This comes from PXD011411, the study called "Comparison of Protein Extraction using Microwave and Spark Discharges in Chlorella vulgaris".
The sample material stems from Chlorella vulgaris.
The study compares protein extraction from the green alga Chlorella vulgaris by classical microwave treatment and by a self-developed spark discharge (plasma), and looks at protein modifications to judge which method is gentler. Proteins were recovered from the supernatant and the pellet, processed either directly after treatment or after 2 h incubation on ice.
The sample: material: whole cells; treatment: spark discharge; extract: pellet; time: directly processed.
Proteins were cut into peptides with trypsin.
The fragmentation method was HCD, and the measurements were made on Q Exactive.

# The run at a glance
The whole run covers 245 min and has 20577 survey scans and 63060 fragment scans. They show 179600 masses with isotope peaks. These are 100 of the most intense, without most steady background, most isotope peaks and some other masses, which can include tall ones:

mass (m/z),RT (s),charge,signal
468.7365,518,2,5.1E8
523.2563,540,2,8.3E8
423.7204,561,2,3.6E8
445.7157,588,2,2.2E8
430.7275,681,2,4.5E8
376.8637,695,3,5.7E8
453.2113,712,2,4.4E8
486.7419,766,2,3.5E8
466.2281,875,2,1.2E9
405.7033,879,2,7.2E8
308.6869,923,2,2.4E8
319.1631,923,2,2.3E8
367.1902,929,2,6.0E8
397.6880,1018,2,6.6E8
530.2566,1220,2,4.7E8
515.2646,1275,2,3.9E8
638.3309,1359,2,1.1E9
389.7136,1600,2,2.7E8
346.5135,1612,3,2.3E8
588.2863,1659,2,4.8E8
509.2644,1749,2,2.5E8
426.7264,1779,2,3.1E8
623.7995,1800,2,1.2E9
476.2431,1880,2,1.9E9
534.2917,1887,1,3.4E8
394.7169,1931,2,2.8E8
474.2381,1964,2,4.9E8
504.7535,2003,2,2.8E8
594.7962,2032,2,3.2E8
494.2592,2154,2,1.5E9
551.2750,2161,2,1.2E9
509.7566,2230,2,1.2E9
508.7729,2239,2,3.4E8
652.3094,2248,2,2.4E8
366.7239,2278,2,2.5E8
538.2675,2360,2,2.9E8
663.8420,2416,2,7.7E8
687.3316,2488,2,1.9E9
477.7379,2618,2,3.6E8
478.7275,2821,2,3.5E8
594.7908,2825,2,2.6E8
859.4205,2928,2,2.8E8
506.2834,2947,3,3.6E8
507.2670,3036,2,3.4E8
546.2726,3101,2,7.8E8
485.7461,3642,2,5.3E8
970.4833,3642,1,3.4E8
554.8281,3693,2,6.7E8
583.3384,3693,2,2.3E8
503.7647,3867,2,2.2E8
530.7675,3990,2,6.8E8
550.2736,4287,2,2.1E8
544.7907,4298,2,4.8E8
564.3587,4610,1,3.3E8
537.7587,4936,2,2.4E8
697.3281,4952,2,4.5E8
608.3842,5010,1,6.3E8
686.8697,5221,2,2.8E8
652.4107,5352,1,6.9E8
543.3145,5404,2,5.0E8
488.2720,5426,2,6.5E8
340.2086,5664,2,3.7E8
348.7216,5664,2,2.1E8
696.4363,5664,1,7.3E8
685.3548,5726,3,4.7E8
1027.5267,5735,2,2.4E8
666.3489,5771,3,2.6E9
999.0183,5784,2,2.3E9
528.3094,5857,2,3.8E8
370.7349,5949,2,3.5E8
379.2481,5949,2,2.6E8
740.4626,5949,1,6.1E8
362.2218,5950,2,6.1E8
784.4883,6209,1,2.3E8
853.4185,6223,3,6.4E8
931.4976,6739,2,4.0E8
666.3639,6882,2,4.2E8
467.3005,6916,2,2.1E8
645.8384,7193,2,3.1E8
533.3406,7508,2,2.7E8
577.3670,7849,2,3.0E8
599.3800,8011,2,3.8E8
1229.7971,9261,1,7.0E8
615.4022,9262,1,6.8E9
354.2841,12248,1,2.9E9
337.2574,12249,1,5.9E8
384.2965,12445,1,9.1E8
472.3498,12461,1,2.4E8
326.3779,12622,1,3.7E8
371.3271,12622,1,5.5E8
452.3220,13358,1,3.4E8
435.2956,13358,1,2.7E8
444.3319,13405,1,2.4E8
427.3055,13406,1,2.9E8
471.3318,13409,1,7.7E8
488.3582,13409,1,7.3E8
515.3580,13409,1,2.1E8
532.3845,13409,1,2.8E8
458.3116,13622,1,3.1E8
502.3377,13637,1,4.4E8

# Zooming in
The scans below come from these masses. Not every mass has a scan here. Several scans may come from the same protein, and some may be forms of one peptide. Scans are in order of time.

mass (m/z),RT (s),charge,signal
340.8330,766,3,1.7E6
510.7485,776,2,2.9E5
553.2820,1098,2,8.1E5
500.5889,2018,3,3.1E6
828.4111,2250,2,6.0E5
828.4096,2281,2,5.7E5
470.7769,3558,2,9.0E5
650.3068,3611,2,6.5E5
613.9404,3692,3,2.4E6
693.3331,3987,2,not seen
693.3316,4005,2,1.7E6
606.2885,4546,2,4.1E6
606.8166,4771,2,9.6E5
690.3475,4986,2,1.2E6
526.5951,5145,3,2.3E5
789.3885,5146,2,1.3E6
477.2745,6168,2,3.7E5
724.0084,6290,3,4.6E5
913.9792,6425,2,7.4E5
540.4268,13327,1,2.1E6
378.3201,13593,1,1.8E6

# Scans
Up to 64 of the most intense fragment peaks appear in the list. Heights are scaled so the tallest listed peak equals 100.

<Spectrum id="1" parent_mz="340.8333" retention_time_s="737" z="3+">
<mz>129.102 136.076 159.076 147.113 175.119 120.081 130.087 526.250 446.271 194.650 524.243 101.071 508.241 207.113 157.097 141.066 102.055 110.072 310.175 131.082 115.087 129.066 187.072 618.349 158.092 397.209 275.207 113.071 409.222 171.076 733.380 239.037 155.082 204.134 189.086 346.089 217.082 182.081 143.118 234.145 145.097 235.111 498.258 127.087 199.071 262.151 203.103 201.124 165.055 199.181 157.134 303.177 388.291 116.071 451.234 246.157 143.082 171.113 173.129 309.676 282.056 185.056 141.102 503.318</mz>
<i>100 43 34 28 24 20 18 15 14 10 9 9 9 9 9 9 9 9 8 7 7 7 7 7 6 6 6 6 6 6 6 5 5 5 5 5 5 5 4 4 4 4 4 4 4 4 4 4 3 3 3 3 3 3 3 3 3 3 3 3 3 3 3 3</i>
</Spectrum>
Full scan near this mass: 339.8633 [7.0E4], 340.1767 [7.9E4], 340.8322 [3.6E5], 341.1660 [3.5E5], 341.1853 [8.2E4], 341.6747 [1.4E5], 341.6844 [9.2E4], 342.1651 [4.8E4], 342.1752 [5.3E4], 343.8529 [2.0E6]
Explained peaks:
m/z 147.113: y1+ +K
m/z 275.207: y2+ +K
m/z 388.291: y3+ +L
m/z 194.650: y3++
m/z 503.318: y4+ +D
m/z 618.349: y5+ +D
m/z 309.676: y5++
m/z 733.380: y6+ +D
m/z 187.072: b2+ +DA
m/z 129.102: y1-H2O+
m/z 130.087: y1-NH3+
m/z 159.076: a2+
m/z 346.089: int(DDD)
Candidates: {"DATDDDLKK": "99%"}
Source protein: J domain-containing protein (D9Q98_005338, A0A9D4TLW4)

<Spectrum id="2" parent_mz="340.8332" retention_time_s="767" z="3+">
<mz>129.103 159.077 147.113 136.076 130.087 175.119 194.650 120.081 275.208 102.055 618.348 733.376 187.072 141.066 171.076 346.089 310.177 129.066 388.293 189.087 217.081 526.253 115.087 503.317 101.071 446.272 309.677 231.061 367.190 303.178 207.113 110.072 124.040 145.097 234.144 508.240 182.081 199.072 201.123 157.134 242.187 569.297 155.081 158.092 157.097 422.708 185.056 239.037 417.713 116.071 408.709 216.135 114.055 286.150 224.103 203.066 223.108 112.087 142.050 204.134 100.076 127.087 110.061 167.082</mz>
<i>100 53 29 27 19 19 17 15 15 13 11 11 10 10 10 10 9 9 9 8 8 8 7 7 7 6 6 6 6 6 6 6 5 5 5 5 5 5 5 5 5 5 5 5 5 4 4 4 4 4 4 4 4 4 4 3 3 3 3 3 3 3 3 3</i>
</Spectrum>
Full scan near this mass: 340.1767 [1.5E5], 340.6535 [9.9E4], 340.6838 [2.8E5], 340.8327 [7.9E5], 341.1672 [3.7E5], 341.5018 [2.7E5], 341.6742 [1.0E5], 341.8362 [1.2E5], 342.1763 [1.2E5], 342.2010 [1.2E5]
The same precursor as scan 1. The peaks in common include scan 1's y1+, y2+, y3+, y3++, y4+, y5+, y5++ and y6+.
Explained peaks:
m/z 147.113: y1+ +K
m/z 275.208: y2+ +K
m/z 388.293: y3+ +L
m/z 194.650: y3++
m/z 503.317: y4+ +D
m/z 618.348: y5+ +D
m/z 309.677: y5++
m/z 733.376: y6+ +D
m/z 367.190: y6++
m/z 417.713: y7++ +T
m/z 187.072: b2+ +DA
m/z 129.103: y1-H2O+
m/z 130.087: y1-NH3+
m/z 408.709: y7-H2O++
m/z 159.077: a2+
m/z 346.089: int(DDD)
Candidates: {"DATDDDLKK": "99%"}
Source protein: J domain-containing protein (D9Q98_005338, A0A9D4TLW4)

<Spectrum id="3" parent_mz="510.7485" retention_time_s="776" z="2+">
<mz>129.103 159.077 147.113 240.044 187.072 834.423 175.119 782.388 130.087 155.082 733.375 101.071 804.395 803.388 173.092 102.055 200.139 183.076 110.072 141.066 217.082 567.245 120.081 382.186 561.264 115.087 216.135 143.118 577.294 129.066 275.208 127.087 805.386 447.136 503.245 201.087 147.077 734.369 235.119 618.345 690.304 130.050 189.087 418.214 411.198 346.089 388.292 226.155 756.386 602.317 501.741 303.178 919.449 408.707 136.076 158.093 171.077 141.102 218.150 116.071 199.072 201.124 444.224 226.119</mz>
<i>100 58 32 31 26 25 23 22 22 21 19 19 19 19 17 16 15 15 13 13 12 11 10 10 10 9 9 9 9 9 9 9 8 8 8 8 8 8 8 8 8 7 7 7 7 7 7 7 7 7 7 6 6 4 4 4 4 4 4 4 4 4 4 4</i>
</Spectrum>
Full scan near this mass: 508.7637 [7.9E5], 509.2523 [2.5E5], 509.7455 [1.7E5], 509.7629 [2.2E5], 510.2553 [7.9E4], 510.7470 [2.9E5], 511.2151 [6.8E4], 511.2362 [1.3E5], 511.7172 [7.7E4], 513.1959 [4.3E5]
Same neutral mass as scan 1, in a different charge state. Shared peaks include that scan's b2+, y1+, y2+, y3+, y5+ and y6+.
Explained peaks:
m/z 147.113: y1+ +K
m/z 275.208: y2+ +K
m/z 388.292: y3+ +L
m/z 618.345: y5+ +DD
m/z 733.375: y6+ +D
m/z 834.423: y7+ +T
m/z 187.072: b2+ +DA
m/z 129.103: y1-H2O+
m/z 130.087: y1-NH3+
m/z 408.707: y7-H2O++
m/z 444.224: y8-H2O++
m/z 159.077: a2+
m/z 501.741: prec-H2O++
m/z 346.089: int(DDD)
m/z 447.136: int(TDDD)
Candidates: {"DATDDDLKK": "90%"}
Source protein: J domain-containing protein (D9Q98_005338, A0A9D4TLW4)

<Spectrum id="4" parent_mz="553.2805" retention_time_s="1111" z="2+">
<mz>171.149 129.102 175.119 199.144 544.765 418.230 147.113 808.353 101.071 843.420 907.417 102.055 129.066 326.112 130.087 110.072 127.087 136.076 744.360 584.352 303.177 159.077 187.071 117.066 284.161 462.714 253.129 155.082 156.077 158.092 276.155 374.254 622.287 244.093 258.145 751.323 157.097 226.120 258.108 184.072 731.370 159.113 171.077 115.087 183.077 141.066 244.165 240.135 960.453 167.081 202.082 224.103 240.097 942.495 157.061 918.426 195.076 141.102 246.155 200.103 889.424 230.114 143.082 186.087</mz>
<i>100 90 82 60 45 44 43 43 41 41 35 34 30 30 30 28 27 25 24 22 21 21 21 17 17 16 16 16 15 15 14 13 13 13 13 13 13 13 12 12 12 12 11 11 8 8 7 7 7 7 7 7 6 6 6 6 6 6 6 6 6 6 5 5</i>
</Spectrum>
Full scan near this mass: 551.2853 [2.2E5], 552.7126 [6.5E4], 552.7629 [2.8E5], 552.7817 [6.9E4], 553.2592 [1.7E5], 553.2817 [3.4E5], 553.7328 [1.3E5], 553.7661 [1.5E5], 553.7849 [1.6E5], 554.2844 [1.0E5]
Explained peaks:
m/z 147.113: y1+ +K
m/z 418.230: y4+ +PSS
m/z 622.287: y6+ +GM(+15.99)
m/z 751.323: y7+ +E
m/z 808.353: y8+ +G
m/z 907.417: y9+ +V
m/z 199.144: b2+ +VV
m/z 129.102: y1-H2O+
m/z 130.087: y1-NH3+
m/z 843.420: y9-CH4SO+
m/z 942.495: y10-CH4SO+
m/z 171.149: a2+
m/z 544.765: prec-NH3++
m/z 244.093: int(GEG)
m/z 102.055: imm. E
Candidates: {"VVVGEGM(+15.99)PSSK": "95%"}
Source protein: J domain-containing protein (D9Q98_005338, A0A9D4TLW4)

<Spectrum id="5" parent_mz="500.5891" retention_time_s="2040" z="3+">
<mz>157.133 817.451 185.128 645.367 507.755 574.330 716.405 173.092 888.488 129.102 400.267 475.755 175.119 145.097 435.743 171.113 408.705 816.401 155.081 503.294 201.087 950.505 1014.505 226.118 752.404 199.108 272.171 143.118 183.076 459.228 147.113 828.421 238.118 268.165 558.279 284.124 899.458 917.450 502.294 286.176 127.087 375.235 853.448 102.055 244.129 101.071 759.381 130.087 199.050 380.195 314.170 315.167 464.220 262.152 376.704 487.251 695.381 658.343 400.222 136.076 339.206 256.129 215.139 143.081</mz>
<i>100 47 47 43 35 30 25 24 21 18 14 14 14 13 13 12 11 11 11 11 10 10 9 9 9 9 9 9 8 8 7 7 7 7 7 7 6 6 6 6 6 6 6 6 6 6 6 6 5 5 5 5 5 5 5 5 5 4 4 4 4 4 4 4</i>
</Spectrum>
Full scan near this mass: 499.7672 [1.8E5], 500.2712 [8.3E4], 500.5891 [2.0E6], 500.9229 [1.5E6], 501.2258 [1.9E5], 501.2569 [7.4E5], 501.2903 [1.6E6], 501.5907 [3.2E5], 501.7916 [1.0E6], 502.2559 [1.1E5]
Explained peaks:
m/z 175.119: y1+ +R
m/z 272.171: y2+ +P
m/z 400.267: y3+ +K
m/z 759.381: y6+ +PM(+15.99)D
m/z 380.195: y6++
m/z 816.401: y7+ +G
m/z 408.705: y7++
m/z 917.450: y8+ +T
m/z 459.228: y8++
m/z 1014.505: y9+ +P
m/z 507.755: y9++
m/z 558.279: y10++ +T
m/z 185.128: b2+ +AI
m/z 314.170: b3+ +E
m/z 695.381: y6-CH4SO+
m/z 752.404: y7-CH4SO+
m/z 376.704: y7-CH4SO++
m/z 853.448: y8-CH4SO+
m/z 950.505: y9-CH4SO+
m/z 475.755: y9-CH4SO++
m/z 157.133: a2+
m/z 286.176: a3+
m/z 238.118: int(PTG-H2O)
m/z 256.129: int(PTG)
m/z 102.055: imm. E
Candidates: {"AIEATPTGPM(+15.99)DKPR": "99%"}
Source protein: Peptidyl-prolyl cis-trans isomerase (D9Q98_001152, A0A9D4TZN4)
Probably co-isolated: IATAAAQLSR [z=2] - y2+ 262.152, y3+ 375.235, y4+ 503.294, y5+ 574.330, y6+ 645.367, y7+ 716.405, y8+ 817.451, y9+ 888.488

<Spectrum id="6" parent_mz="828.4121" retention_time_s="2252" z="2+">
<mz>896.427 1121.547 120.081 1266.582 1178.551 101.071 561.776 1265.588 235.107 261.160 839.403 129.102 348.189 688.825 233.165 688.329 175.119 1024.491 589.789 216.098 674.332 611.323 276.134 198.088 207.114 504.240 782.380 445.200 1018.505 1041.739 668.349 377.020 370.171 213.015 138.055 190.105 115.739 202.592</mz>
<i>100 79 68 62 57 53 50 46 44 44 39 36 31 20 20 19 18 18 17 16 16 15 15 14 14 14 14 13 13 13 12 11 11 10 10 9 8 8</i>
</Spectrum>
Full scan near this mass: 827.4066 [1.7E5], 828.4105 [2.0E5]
Explained peaks:
m/z 175.119: y1+ +R
m/z 611.323: y5+
m/z 668.349: y6+ +G
m/z 782.380: y8+ +GG
m/z 839.403: y9+ +G
m/z 896.427: y10+ +G
m/z 1024.491: y12+ +GA
m/z 1121.547: y13+ +P
m/z 1178.551: y14+ +G
m/z 589.789: y14++
m/z 1265.588: y15+ +S
m/z 261.160: b2+ +IF
m/z 504.240: y12-NH3++
m/z 688.329: y16-H2O++
m/z 688.825: y16-NH3++
m/z 233.165: a2+
m/z 198.088: int(QS-H2O)
m/z 216.098: int(QS)
m/z 276.134: int(FQ)
m/z 370.171: int(QSGP)
m/z 101.071: imm. Q
m/z 120.081: imm. F
m/z 1266.582: y15+ iso1
Candidates: {"IFQSGPGAGGGGGPPNQR as its M+2 isotope": "99%"}
Source protein: J domain-containing protein (D9Q98_005338, A0A9D4TLW4)

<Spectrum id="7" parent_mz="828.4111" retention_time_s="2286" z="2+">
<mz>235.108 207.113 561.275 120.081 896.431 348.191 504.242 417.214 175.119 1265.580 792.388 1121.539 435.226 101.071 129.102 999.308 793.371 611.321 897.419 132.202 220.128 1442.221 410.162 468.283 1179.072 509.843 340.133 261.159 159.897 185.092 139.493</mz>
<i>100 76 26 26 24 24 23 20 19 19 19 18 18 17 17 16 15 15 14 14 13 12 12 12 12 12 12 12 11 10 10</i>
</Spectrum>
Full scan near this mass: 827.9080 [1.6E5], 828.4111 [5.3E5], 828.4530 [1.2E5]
Explained peaks:
m/z 175.119: y1+ +R
m/z 417.214: y3+ +NQ
m/z 611.321: y5+ +PP
m/z 896.431: y10+
m/z 1121.539: y13+ +PGA
m/z 561.275: y13++
m/z 1265.580: y15+ +SG
m/z 261.159: b2+ +IF
m/z 504.242: y12-NH3++
m/z 101.071: imm. Q
m/z 120.081: imm. F
Candidates: {"IFQSGPGAGGGGGPPNQR as its M+2 isotope": "90%"}
Source protein: J domain-containing protein (D9Q98_005338, A0A9D4TLW4)

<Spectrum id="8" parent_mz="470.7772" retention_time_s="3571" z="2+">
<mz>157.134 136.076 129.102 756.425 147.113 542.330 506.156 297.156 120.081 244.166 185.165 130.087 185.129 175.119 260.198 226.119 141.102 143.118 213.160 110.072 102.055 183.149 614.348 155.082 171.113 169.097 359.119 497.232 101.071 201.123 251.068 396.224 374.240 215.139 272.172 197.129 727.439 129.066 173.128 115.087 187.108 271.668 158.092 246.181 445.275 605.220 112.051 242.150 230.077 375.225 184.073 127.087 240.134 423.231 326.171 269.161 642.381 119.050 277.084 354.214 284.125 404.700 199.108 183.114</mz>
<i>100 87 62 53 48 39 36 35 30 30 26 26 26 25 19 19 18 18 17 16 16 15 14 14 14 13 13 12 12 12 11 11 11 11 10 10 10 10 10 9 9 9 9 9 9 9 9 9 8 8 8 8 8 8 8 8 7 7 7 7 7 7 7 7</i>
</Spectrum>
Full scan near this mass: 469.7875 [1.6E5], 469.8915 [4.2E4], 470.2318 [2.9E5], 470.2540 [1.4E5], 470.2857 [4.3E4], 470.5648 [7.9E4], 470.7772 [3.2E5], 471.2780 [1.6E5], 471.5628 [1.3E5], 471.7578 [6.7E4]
Explained peaks:
m/z 147.113: y1+ +K
m/z 260.198: y2+ +I
m/z 375.225: y3+ +D
m/z 642.381: y6+ +GPI
m/z 756.425: y8+ +GG
m/z 185.129: b2+ +AL
m/z 242.150: b3+ +G
m/z 129.102: y1-H2O+
m/z 130.087: y1-NH3+
m/z 157.134: a2+
m/z 326.171: int(PID)
Candidates: {"ALGGGPIDIK": "90%"}
Source protein: J domain-containing protein (D9Q98_005338, A0A9D4TLW4)

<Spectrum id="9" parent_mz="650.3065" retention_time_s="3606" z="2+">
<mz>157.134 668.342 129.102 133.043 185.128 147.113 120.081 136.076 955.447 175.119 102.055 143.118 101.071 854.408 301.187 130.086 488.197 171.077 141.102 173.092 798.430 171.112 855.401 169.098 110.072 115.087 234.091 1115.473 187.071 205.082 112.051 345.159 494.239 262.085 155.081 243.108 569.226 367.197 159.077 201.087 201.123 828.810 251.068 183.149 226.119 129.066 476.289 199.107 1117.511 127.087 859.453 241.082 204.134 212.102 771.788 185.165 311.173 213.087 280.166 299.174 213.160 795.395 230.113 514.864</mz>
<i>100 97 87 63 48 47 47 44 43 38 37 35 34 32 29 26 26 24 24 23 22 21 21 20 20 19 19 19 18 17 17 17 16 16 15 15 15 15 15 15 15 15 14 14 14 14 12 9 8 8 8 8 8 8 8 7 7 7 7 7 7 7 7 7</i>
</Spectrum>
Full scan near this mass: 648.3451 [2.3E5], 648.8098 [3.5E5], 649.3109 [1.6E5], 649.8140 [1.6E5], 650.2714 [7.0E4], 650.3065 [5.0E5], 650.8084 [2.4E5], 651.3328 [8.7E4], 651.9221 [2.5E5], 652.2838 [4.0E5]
Explained peaks:
m/z 147.113: y1+ +K
m/z 367.197: y3+ +GY
m/z 668.342: y6+ +PGF
m/z 854.408: y8+ +GE
m/z 955.447: y9+ +T
m/z 1115.473: y10+ +C(+57.02)
m/z 185.128: b2+ +AL
m/z 345.159: b3+ +C(+57.02)
m/z 129.102: y1-H2O+
m/z 130.086: y1-NH3+
m/z 157.134: a2+
m/z 102.055: imm. E
m/z 120.081: imm. F
m/z 133.043: imm. C(cam)
m/z 136.076: imm. Y
Candidates: {"ALC(+57.02)TGEPGFGYK": "99%"}
Source protein: Peptidyl-prolyl cis-trans isomerase (D9Q98_001152, A0A9D4TZN4)

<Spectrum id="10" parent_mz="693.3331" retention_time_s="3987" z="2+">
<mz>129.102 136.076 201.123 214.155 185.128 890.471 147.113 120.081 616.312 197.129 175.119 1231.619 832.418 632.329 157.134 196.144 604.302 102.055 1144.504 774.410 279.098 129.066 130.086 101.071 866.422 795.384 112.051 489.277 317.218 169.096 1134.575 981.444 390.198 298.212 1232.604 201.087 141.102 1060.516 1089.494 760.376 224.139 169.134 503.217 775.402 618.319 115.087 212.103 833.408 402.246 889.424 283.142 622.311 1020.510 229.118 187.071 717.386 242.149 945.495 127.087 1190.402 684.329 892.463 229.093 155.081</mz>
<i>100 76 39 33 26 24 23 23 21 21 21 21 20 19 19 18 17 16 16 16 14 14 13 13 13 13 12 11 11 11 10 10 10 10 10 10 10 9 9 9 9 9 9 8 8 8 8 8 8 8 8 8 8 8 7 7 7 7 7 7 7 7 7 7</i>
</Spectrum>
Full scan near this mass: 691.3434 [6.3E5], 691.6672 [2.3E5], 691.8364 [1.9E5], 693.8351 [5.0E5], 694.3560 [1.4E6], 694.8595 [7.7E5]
Explained peaks:
m/z 147.113: y1+ +K
m/z 317.218: y3+ +GL
m/z 632.329: y6+ +GEE
m/z 795.384: y7+ +Y
m/z 866.422: y8+ +A
m/z 981.444: y9+ +D
m/z 1144.504: y10+ +Y
m/z 242.149: b2+ +QI
m/z 129.102: y1-H2O+
m/z 130.086: y1-NH3+
m/z 224.139: b2-H2O+
m/z 503.217: b4-NH3+
m/z 101.071: a1+
m/z 214.155: a2+
m/z 684.329: prec-H2O++
m/z 102.055: imm. E
m/z 136.076: imm. Y
Candidates: {"QIYDAYGEEGLK": "99%"}
Source protein: J domain-containing protein (D9Q98_005338, A0A9D4TLW4)

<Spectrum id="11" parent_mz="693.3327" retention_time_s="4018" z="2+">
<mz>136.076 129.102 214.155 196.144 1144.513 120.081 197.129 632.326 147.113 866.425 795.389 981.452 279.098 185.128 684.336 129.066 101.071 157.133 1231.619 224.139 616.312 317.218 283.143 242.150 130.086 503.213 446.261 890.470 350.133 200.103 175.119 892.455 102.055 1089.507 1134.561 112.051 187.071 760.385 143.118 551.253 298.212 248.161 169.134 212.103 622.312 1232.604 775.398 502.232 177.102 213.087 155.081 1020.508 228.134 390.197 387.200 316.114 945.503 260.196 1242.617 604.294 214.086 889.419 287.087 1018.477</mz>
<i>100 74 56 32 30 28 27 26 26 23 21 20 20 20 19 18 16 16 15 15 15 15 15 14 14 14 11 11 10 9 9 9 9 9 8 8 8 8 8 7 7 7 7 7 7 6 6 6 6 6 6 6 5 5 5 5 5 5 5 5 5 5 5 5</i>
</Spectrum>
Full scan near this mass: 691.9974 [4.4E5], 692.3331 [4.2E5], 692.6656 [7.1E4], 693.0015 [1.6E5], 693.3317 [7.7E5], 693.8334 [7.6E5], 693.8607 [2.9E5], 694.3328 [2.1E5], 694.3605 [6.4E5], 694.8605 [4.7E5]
Same precursor as scan 10. Shared peaks include that scan's b2+, y1+, y3+, y6+, y7+, y8+, y9+ and y10+.
Explained peaks:
m/z 147.113: y1+ +K
m/z 260.196: y2+ +L
m/z 317.218: y3+ +G
m/z 446.261: y4+ +E
m/z 632.326: y6+ +GE
m/z 795.389: y7+ +Y
m/z 866.425: y8+ +A
m/z 981.452: y9+ +D
m/z 1144.513: y10+ +Y
m/z 242.150: b2+ +QI
m/z 129.102: y1-H2O+
m/z 130.086: y1-NH3+
m/z 224.139: b2-H2O+
m/z 387.200: b3-H2O+
m/z 502.232: b4-H2O+
m/z 503.213: b4-NH3+
m/z 101.071: a1+
m/z 214.155: a2+
m/z 187.071: int(DA)
m/z 279.098: int(YD)
m/z 316.114: int(GEE)
m/z 350.133: int(YDA)
m/z 102.055: imm. E
m/z 136.076: imm. Y
Candidates: {"QIYDAYGEEGLK": "99%"}
Source protein: J domain-containing protein (D9Q98_005338, A0A9D4TLW4)

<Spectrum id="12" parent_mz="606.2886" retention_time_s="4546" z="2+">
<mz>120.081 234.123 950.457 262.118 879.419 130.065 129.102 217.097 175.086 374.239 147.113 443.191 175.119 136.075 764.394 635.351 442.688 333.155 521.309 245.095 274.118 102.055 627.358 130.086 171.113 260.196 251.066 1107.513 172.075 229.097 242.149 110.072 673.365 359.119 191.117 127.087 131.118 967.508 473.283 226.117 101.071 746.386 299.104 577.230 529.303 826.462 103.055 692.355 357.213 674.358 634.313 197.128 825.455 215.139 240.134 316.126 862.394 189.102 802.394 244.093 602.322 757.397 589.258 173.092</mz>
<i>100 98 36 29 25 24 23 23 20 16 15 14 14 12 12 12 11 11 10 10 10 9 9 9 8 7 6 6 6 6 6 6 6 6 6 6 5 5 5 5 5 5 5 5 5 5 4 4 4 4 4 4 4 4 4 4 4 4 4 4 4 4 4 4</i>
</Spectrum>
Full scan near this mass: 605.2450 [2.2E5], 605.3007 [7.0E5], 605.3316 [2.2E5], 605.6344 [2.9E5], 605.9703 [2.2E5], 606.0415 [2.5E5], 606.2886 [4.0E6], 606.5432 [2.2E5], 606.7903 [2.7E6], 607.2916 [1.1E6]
Explained peaks:
m/z 147.113: y1+ +K
m/z 260.196: y2+ +L
m/z 374.239: y3+ +N
m/z 521.309: y4+ +F
m/z 635.351: y5+ +N
m/z 764.394: y6+ +E
m/z 879.419: y7+ +D
m/z 950.457: y8+ +A
m/z 262.118: b2+ +NF
m/z 333.155: b3+ +A
m/z 577.230: b5+ +DE
m/z 129.102: y1-H2O+
m/z 130.086: y1-NH3+
m/z 357.213: y3-NH3+
m/z 746.386: y6-H2O+
m/z 862.394: y7-NH3+
m/z 316.126: b3-NH3+
m/z 234.123: a2+
m/z 244.093: int(EN)
m/z 359.119: int(DEN)
m/z 102.055: imm. E
m/z 120.081: imm. F
Candidates: {"NFADENFNLK": "99%"}
Source protein: Peptidyl-prolyl cis-trans isomerase (D9Q98_001152, A0A9D4TZN4)

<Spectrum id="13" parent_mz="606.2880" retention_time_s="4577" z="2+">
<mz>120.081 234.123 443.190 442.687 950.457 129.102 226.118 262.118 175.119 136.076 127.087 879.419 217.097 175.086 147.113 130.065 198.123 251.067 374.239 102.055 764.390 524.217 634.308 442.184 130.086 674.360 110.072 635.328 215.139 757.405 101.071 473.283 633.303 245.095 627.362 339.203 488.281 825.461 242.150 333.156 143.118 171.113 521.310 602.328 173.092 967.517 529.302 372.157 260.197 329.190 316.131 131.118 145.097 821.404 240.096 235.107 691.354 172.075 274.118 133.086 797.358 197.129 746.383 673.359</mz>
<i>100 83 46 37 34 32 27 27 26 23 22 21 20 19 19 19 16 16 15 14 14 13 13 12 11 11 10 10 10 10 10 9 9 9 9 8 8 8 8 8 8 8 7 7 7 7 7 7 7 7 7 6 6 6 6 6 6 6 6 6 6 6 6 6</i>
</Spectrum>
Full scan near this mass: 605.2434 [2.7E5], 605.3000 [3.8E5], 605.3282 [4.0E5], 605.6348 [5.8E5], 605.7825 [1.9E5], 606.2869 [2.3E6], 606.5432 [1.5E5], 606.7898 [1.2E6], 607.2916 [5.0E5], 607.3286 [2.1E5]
Same precursor as scan 12. The peaks in common include that scan's b3+, y1+, y2+, y3+, y4+, y6+, y7+ and y8+.
Explained peaks:
m/z 147.113: y1+ +K
m/z 260.197: y2+ +L
m/z 374.239: y3+ +N
m/z 521.310: y4+ +F
m/z 764.390: y6+ +EN
m/z 879.419: y7+ +D
m/z 950.457: y8+ +A
m/z 262.118: b2+ +NF
m/z 333.156: b3+ +A
m/z 129.102: y1-H2O+
m/z 130.086: y1-NH3+
m/z 746.383: y6-H2O+
m/z 245.095: b2-NH3+
m/z 316.131: b3-NH3+
m/z 234.123: a2+
m/z 102.055: imm. E
m/z 120.081: imm. F
Candidates: {"NFADENFNLK": "99%"}
Source protein: Peptidyl-prolyl cis-trans isomerase (D9Q98_001152, A0A9D4TZN4)

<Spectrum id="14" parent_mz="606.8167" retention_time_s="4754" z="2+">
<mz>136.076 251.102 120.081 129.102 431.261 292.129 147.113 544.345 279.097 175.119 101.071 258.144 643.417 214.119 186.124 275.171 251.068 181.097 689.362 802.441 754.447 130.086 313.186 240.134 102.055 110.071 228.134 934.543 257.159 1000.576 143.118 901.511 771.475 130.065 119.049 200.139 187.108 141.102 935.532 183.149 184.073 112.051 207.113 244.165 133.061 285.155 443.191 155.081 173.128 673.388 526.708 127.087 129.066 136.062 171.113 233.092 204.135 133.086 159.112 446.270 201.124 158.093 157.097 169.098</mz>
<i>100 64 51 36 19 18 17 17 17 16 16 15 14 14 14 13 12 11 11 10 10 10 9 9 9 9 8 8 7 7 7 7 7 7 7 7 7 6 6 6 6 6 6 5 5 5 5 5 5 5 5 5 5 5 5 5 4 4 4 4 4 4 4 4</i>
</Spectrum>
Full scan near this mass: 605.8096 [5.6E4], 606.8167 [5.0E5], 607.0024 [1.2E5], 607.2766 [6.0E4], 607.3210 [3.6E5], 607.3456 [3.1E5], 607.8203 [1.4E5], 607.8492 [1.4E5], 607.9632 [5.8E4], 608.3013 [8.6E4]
Explained peaks:
m/z 147.113: y1+ +K
m/z 275.171: y2+ +Q
m/z 431.261: y4+ +GV
m/z 544.345: y5+ +L
m/z 643.417: y6+ +V
m/z 771.475: y7+ +Q
m/z 934.543: y8+ +Y
m/z 279.097: b2+ +DY
m/z 129.102: y1-H2O+
m/z 130.086: y1-NH3+
m/z 257.159: y2-H2O+
m/z 258.144: y2-NH3+
m/z 754.447: y7-NH3+
m/z 251.102: a2+
m/z 143.118: int(LG-CO)
m/z 157.097: int(GV)
m/z 171.113: int(LG)
m/z 200.139: int(QV-CO)
m/z 228.134: int(QV)
m/z 285.155: int(GVQ)
m/z 292.129: int(YQ)
m/z 101.071: imm. Q
m/z 136.076: imm. Y
Candidates: {"DYYQVLGVQK": "99%"}
Source protein: J domain-containing protein (D9Q98_005338, A0A9D4TLW4)

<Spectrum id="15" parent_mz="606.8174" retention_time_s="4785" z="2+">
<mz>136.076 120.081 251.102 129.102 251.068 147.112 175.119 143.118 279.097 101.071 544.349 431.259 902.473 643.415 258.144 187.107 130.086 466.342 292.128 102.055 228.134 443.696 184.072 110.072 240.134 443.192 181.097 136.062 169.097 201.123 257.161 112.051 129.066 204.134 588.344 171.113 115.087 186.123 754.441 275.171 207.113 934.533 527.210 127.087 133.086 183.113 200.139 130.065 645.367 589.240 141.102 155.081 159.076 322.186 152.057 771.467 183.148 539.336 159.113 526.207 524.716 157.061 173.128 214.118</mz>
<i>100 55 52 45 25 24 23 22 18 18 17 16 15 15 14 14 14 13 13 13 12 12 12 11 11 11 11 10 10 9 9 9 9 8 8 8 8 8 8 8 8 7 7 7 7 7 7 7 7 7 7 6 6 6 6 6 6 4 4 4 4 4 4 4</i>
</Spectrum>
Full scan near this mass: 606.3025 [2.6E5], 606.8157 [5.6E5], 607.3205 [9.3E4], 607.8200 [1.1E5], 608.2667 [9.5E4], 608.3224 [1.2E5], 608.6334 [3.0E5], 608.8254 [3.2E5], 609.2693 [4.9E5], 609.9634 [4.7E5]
Same precursor as scan 14. Recurring here: scan 14's b2+, y1+, y2+, y4+, y5+, y6+, y7+ and y8+.
Explained peaks:
m/z 147.112: y1+ +K
m/z 275.171: y2+ +Q
m/z 431.259: y4+ +GV
m/z 544.349: y5+ +L
m/z 643.415: y6+ +V
m/z 771.467: y7+ +Q
m/z 934.533: y8+ +Y
m/z 279.097: b2+ +DY
m/z 129.102: y1-H2O+
m/z 130.086: y1-NH3+
m/z 257.161: y2-H2O+
m/z 258.144: y2-NH3+
m/z 754.441: y7-NH3+
m/z 251.102: a2+
m/z 101.071: imm. Q
m/z 136.076: imm. Y
Candidates: {"DYYQVLGVQK": "99%"}
Source protein: J domain-containing protein (D9Q98_005338, A0A9D4TLW4)

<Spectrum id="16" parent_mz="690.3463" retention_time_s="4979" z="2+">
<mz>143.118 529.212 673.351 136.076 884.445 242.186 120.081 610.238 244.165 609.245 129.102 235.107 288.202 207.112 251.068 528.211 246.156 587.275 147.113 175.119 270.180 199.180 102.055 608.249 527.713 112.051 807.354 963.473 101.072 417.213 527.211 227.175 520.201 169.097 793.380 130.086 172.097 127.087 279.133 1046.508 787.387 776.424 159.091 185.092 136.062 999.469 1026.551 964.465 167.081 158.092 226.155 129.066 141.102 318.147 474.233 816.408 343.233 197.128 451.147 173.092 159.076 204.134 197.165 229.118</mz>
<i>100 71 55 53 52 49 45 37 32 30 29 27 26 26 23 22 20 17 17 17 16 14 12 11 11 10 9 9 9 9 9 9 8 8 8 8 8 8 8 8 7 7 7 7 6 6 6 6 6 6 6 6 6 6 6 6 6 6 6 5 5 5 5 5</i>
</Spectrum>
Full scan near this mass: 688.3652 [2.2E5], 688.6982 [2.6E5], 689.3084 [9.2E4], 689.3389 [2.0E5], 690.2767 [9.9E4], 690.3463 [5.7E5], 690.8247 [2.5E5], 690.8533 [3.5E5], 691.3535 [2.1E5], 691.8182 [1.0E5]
Explained peaks:
m/z 147.113: y1+ +K
m/z 244.165: y2+ +P
m/z 343.233: y3+ +V
m/z 793.380: y7+
m/z 963.473: y9+ +GL
m/z 270.180: b2+ +(+57.02)-IV
m/z 417.213: b3+ +M(+15.99)
m/z 474.233: b4+ +G
m/z 129.102: y1-H2O+
m/z 130.086: y1-NH3+
m/z 226.155: y2-H2O+
m/z 1046.508: y10-CH4SO+
m/z 143.118: a1+
m/z 242.186: a2+
m/z 318.147: int(M(+15.99)GL)
m/z 451.147: int(YGDD)
m/z 136.076: imm. Y
Candidates: {"(+57.02)-IVM(+15.99)GLYGDDVPK": "75%"}
Source protein: Peptidyl-prolyl cis-trans isomerase (D9Q98_001152, A0A9D4TZN4), if the peptide is right

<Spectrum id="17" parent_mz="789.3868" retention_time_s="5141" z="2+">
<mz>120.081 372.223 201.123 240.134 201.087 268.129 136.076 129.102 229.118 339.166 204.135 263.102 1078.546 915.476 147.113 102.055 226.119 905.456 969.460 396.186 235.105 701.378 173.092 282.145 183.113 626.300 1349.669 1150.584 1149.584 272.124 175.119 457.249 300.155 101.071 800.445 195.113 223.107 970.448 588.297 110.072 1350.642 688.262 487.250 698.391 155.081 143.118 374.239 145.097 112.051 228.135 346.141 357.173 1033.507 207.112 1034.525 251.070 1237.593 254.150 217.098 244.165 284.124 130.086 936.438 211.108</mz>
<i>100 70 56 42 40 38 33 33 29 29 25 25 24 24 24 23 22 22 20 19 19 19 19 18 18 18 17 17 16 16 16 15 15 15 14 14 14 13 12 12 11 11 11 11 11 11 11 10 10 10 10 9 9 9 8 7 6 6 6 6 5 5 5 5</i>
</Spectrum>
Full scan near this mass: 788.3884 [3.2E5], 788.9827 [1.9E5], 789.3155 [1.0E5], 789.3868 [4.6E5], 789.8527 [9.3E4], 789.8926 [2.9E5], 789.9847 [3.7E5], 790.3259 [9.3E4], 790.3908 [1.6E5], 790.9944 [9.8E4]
Explained peaks:
m/z 147.113: y1+ +K
m/z 372.223: y3+ +PQ
m/z 487.250: y4+ +D
m/z 588.297: y5+ +T
m/z 701.378: y6+ +L
m/z 800.445: y7+ +V
m/z 915.476: y8+ +D
m/z 1078.546: y9+ +Y
m/z 1149.584: y10+ +A
m/z 1349.669: y12+ +AE
m/z 229.118: b2+ +EV
m/z 300.155: b3+ +A
m/z 129.102: y1-H2O+
m/z 130.086: y1-NH3+
m/z 211.108: b2-H2O+
m/z 282.145: b3-H2O+
m/z 102.055: a1+
m/z 201.123: a2+
m/z 272.124: int(AEA)
m/z 101.071: imm. Q
m/z 136.076: imm. Y
m/z 1150.584: y10+ iso1
Candidates: {"EVAEAYDVLTDPQK": "99%"}
Source protein: J domain-containing protein (D9Q98_005338, A0A9D4TLW4)

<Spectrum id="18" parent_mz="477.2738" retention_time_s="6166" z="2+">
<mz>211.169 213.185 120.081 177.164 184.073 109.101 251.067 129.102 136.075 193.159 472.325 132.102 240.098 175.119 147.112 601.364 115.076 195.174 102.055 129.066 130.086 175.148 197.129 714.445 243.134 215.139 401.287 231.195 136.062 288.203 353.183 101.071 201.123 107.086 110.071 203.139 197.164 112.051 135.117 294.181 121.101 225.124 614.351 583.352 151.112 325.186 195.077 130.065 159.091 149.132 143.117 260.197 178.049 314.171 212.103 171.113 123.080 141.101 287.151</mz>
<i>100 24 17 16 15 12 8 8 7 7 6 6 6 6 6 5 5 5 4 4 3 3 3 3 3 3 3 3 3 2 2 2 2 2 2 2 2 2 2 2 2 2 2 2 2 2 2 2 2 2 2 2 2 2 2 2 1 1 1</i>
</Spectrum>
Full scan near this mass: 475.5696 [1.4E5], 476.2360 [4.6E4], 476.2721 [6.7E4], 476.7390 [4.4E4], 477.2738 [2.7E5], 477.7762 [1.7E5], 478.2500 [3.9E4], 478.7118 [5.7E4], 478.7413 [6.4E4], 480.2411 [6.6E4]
Explained peaks:
m/z 175.119: y1+ +R
m/z 288.203: y2+ +L
m/z 401.287: y3+ +L
m/z 472.325: y4+ +A
m/z 601.364: y5+ +E
m/z 714.445: y6+ +L
m/z 240.098: b2+ +(-17.03)-QQ
m/z 353.183: b3+ +L
m/z 583.352: y5-H2O+
m/z 212.103: a2+
m/z 325.186: a3+
m/z 101.071: imm. Q
m/z 102.055: imm. E
Candidates: {"(-17.03)-QQLEALLR": "90%"}
Source protein: J domain-containing protein (D9Q98_005338, A0A9D4TLW4)

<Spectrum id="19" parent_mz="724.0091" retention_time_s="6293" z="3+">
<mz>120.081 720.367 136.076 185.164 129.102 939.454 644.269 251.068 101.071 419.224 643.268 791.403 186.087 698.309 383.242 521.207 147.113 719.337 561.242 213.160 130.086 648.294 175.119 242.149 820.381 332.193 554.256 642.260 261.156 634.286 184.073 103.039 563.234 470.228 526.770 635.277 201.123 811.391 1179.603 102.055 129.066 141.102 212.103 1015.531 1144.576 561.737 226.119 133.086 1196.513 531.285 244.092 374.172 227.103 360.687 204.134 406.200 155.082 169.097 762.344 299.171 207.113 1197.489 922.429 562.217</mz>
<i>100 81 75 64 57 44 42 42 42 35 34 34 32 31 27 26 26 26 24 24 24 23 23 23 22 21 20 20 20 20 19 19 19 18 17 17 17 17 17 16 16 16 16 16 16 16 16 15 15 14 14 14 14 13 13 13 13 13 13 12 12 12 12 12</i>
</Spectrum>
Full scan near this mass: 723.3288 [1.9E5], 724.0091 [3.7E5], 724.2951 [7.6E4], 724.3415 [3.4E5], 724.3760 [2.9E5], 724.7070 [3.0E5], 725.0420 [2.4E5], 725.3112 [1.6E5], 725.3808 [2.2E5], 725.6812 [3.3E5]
Explained peaks:
m/z 147.113: y1+ +K
m/z 204.134: y2+ +G
m/z 261.156: y3+ +G
m/z 419.224: y5+ +GT
m/z 648.294: y7+ +NN(+0.98)
m/z 719.337: y8+ +A
m/z 820.381: y9+ +T
m/z 1196.513: y13+
m/z 213.160: b2+ +VI
m/z 129.102: y1-H2O+
m/z 130.086: y1-NH3+
m/z 561.242: y12-H2O++
m/z 561.737: y12-NH3++
m/z 185.164: a2+
m/z 299.171: int(IQG)
m/z 374.172: int(PEF)
m/z 521.207: int(PEFM(+15.99))
m/z 634.286: int(PEFM(+15.99)I)
m/z 762.344: int(PEFM(+15.99)IQ)
m/z 101.071: imm. Q
m/z 102.055: imm. E
m/z 120.081: imm. F
Candidates: {"VIPEFM(+15.99)IQGGDFTANN(+0.98)GTGGK": "80%", "VIPEFM(+15.99)IQGGDFTAN(+0.98)NGTGGK": "5%"}
Source protein: Peptidyl-prolyl cis-trans isomerase (D9Q98_001152, A0A9D4TZN4)

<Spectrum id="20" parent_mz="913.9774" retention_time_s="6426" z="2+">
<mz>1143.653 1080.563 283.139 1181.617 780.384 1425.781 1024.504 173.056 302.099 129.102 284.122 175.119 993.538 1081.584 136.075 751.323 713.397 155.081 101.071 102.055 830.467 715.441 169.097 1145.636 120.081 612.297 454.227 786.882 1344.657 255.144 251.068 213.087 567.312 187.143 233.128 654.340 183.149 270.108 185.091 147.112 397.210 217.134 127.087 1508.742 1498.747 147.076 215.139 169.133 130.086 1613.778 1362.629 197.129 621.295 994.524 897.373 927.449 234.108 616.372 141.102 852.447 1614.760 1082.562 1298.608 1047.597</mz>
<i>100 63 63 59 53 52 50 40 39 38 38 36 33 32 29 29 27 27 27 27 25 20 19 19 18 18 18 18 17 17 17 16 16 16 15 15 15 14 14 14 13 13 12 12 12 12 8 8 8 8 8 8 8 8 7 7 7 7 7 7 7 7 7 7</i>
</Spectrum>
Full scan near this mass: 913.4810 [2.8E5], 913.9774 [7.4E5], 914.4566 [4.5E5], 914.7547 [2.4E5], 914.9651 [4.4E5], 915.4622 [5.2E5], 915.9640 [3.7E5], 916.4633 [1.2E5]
Explained peaks:
m/z 175.119: y1+ +R
m/z 1143.653: y10+
m/z 1425.781: y13+ +PGQ
m/z 713.397: y13++
m/z 173.056: b2+ +GD
m/z 302.099: b3+ +E
m/z 283.139: int(PGQ)
m/z 101.071: imm. Q
m/z 102.055: imm. E
m/z 120.081: imm. F
Candidates: {"GDEVPGQPAQDIVFVVR as its M+1 isotope": "60%"}
Source protein: J domain-containing protein (D9Q98_005338, A0A9D4TLW4), if the peptide is right

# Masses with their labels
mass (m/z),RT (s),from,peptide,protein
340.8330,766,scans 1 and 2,DATDDDLKK,J domain-containing protein (A0A9D4TLW4)
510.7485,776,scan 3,DATDDDLKK,J domain-containing protein (A0A9D4TLW4)
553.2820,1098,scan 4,VVVGEGM(+15.99)PSSK,J domain-containing protein (A0A9D4TLW4)
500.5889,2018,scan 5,AIEATPTGPM(+15.99)DKPR,Peptidyl-prolyl cis-trans isomerase (A0A9D4TZN4)
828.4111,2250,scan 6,IFQSGPGAGGGGGPPNQR as its M+2 isotope,J domain-containing protein (A0A9D4TLW4)
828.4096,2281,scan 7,IFQSGPGAGGGGGPPNQR as its M+2 isotope,J domain-containing protein (A0A9D4TLW4)
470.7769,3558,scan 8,ALGGGPIDIK,J domain-containing protein (A0A9D4TLW4)
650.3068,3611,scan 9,ALC(+57.02)TGEPGFGYK,Peptidyl-prolyl cis-trans isomerase (A0A9D4TZN4)
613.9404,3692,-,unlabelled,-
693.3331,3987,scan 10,QIYDAYGEEGLK,J domain-containing protein (A0A9D4TLW4)
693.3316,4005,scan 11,QIYDAYGEEGLK,J domain-containing protein (A0A9D4TLW4)
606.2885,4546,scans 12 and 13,NFADENFNLK,Peptidyl-prolyl cis-trans isomerase (A0A9D4TZN4)
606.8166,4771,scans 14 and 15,DYYQVLGVQK,J domain-containing protein (A0A9D4TLW4)
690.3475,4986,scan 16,(+57.02)-IVM(+15.99)GLYGDDVPK (uncertain),"Peptidyl-prolyl cis-trans isomerase (A0A9D4TZN4), if the peptide is right"
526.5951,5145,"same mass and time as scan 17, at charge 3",EVAEAYDVLTDPQK,J domain-containing protein (A0A9D4TLW4)
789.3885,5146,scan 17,EVAEAYDVLTDPQK,J domain-containing protein (A0A9D4TLW4)
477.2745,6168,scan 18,(-17.03)-QQLEALLR,J domain-containing protein (A0A9D4TLW4)
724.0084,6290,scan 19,VIPEFM(+15.99)IQGGDFTANN(+0.98)GTGGK (site uncertain),Peptidyl-prolyl cis-trans isomerase (A0A9D4TZN4)
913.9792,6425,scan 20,GDEVPGQPAQDIVFVVR as its M+1 isotope (uncertain),"J domain-containing protein (A0A9D4TLW4), if the peptide is right"
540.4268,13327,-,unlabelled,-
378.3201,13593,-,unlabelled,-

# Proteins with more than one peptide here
- Scans 1, 2, 3, 4, 6, 7, 8, 10, 11, 14, 15, 17 and 18: 8 peptides of J domain-containing protein (D9Q98_005338, A0A9D4TLW4). These scans cover residues 4-22, 50-63, 65-76, 148-165, 327-336, 358-368 and 394-401 of its 404 residues. Scan 20 may belong here too.
- Scans 5, 9, 12, 13 and 19: 4 peptides of Peptidyl-prolyl cis-trans isomerase (D9Q98_001152, A0A9D4TZN4). These scans cover residues 104-115, 122-142, 148-157 and 207-220 of its 231 residues. Scan 16 may belong here too.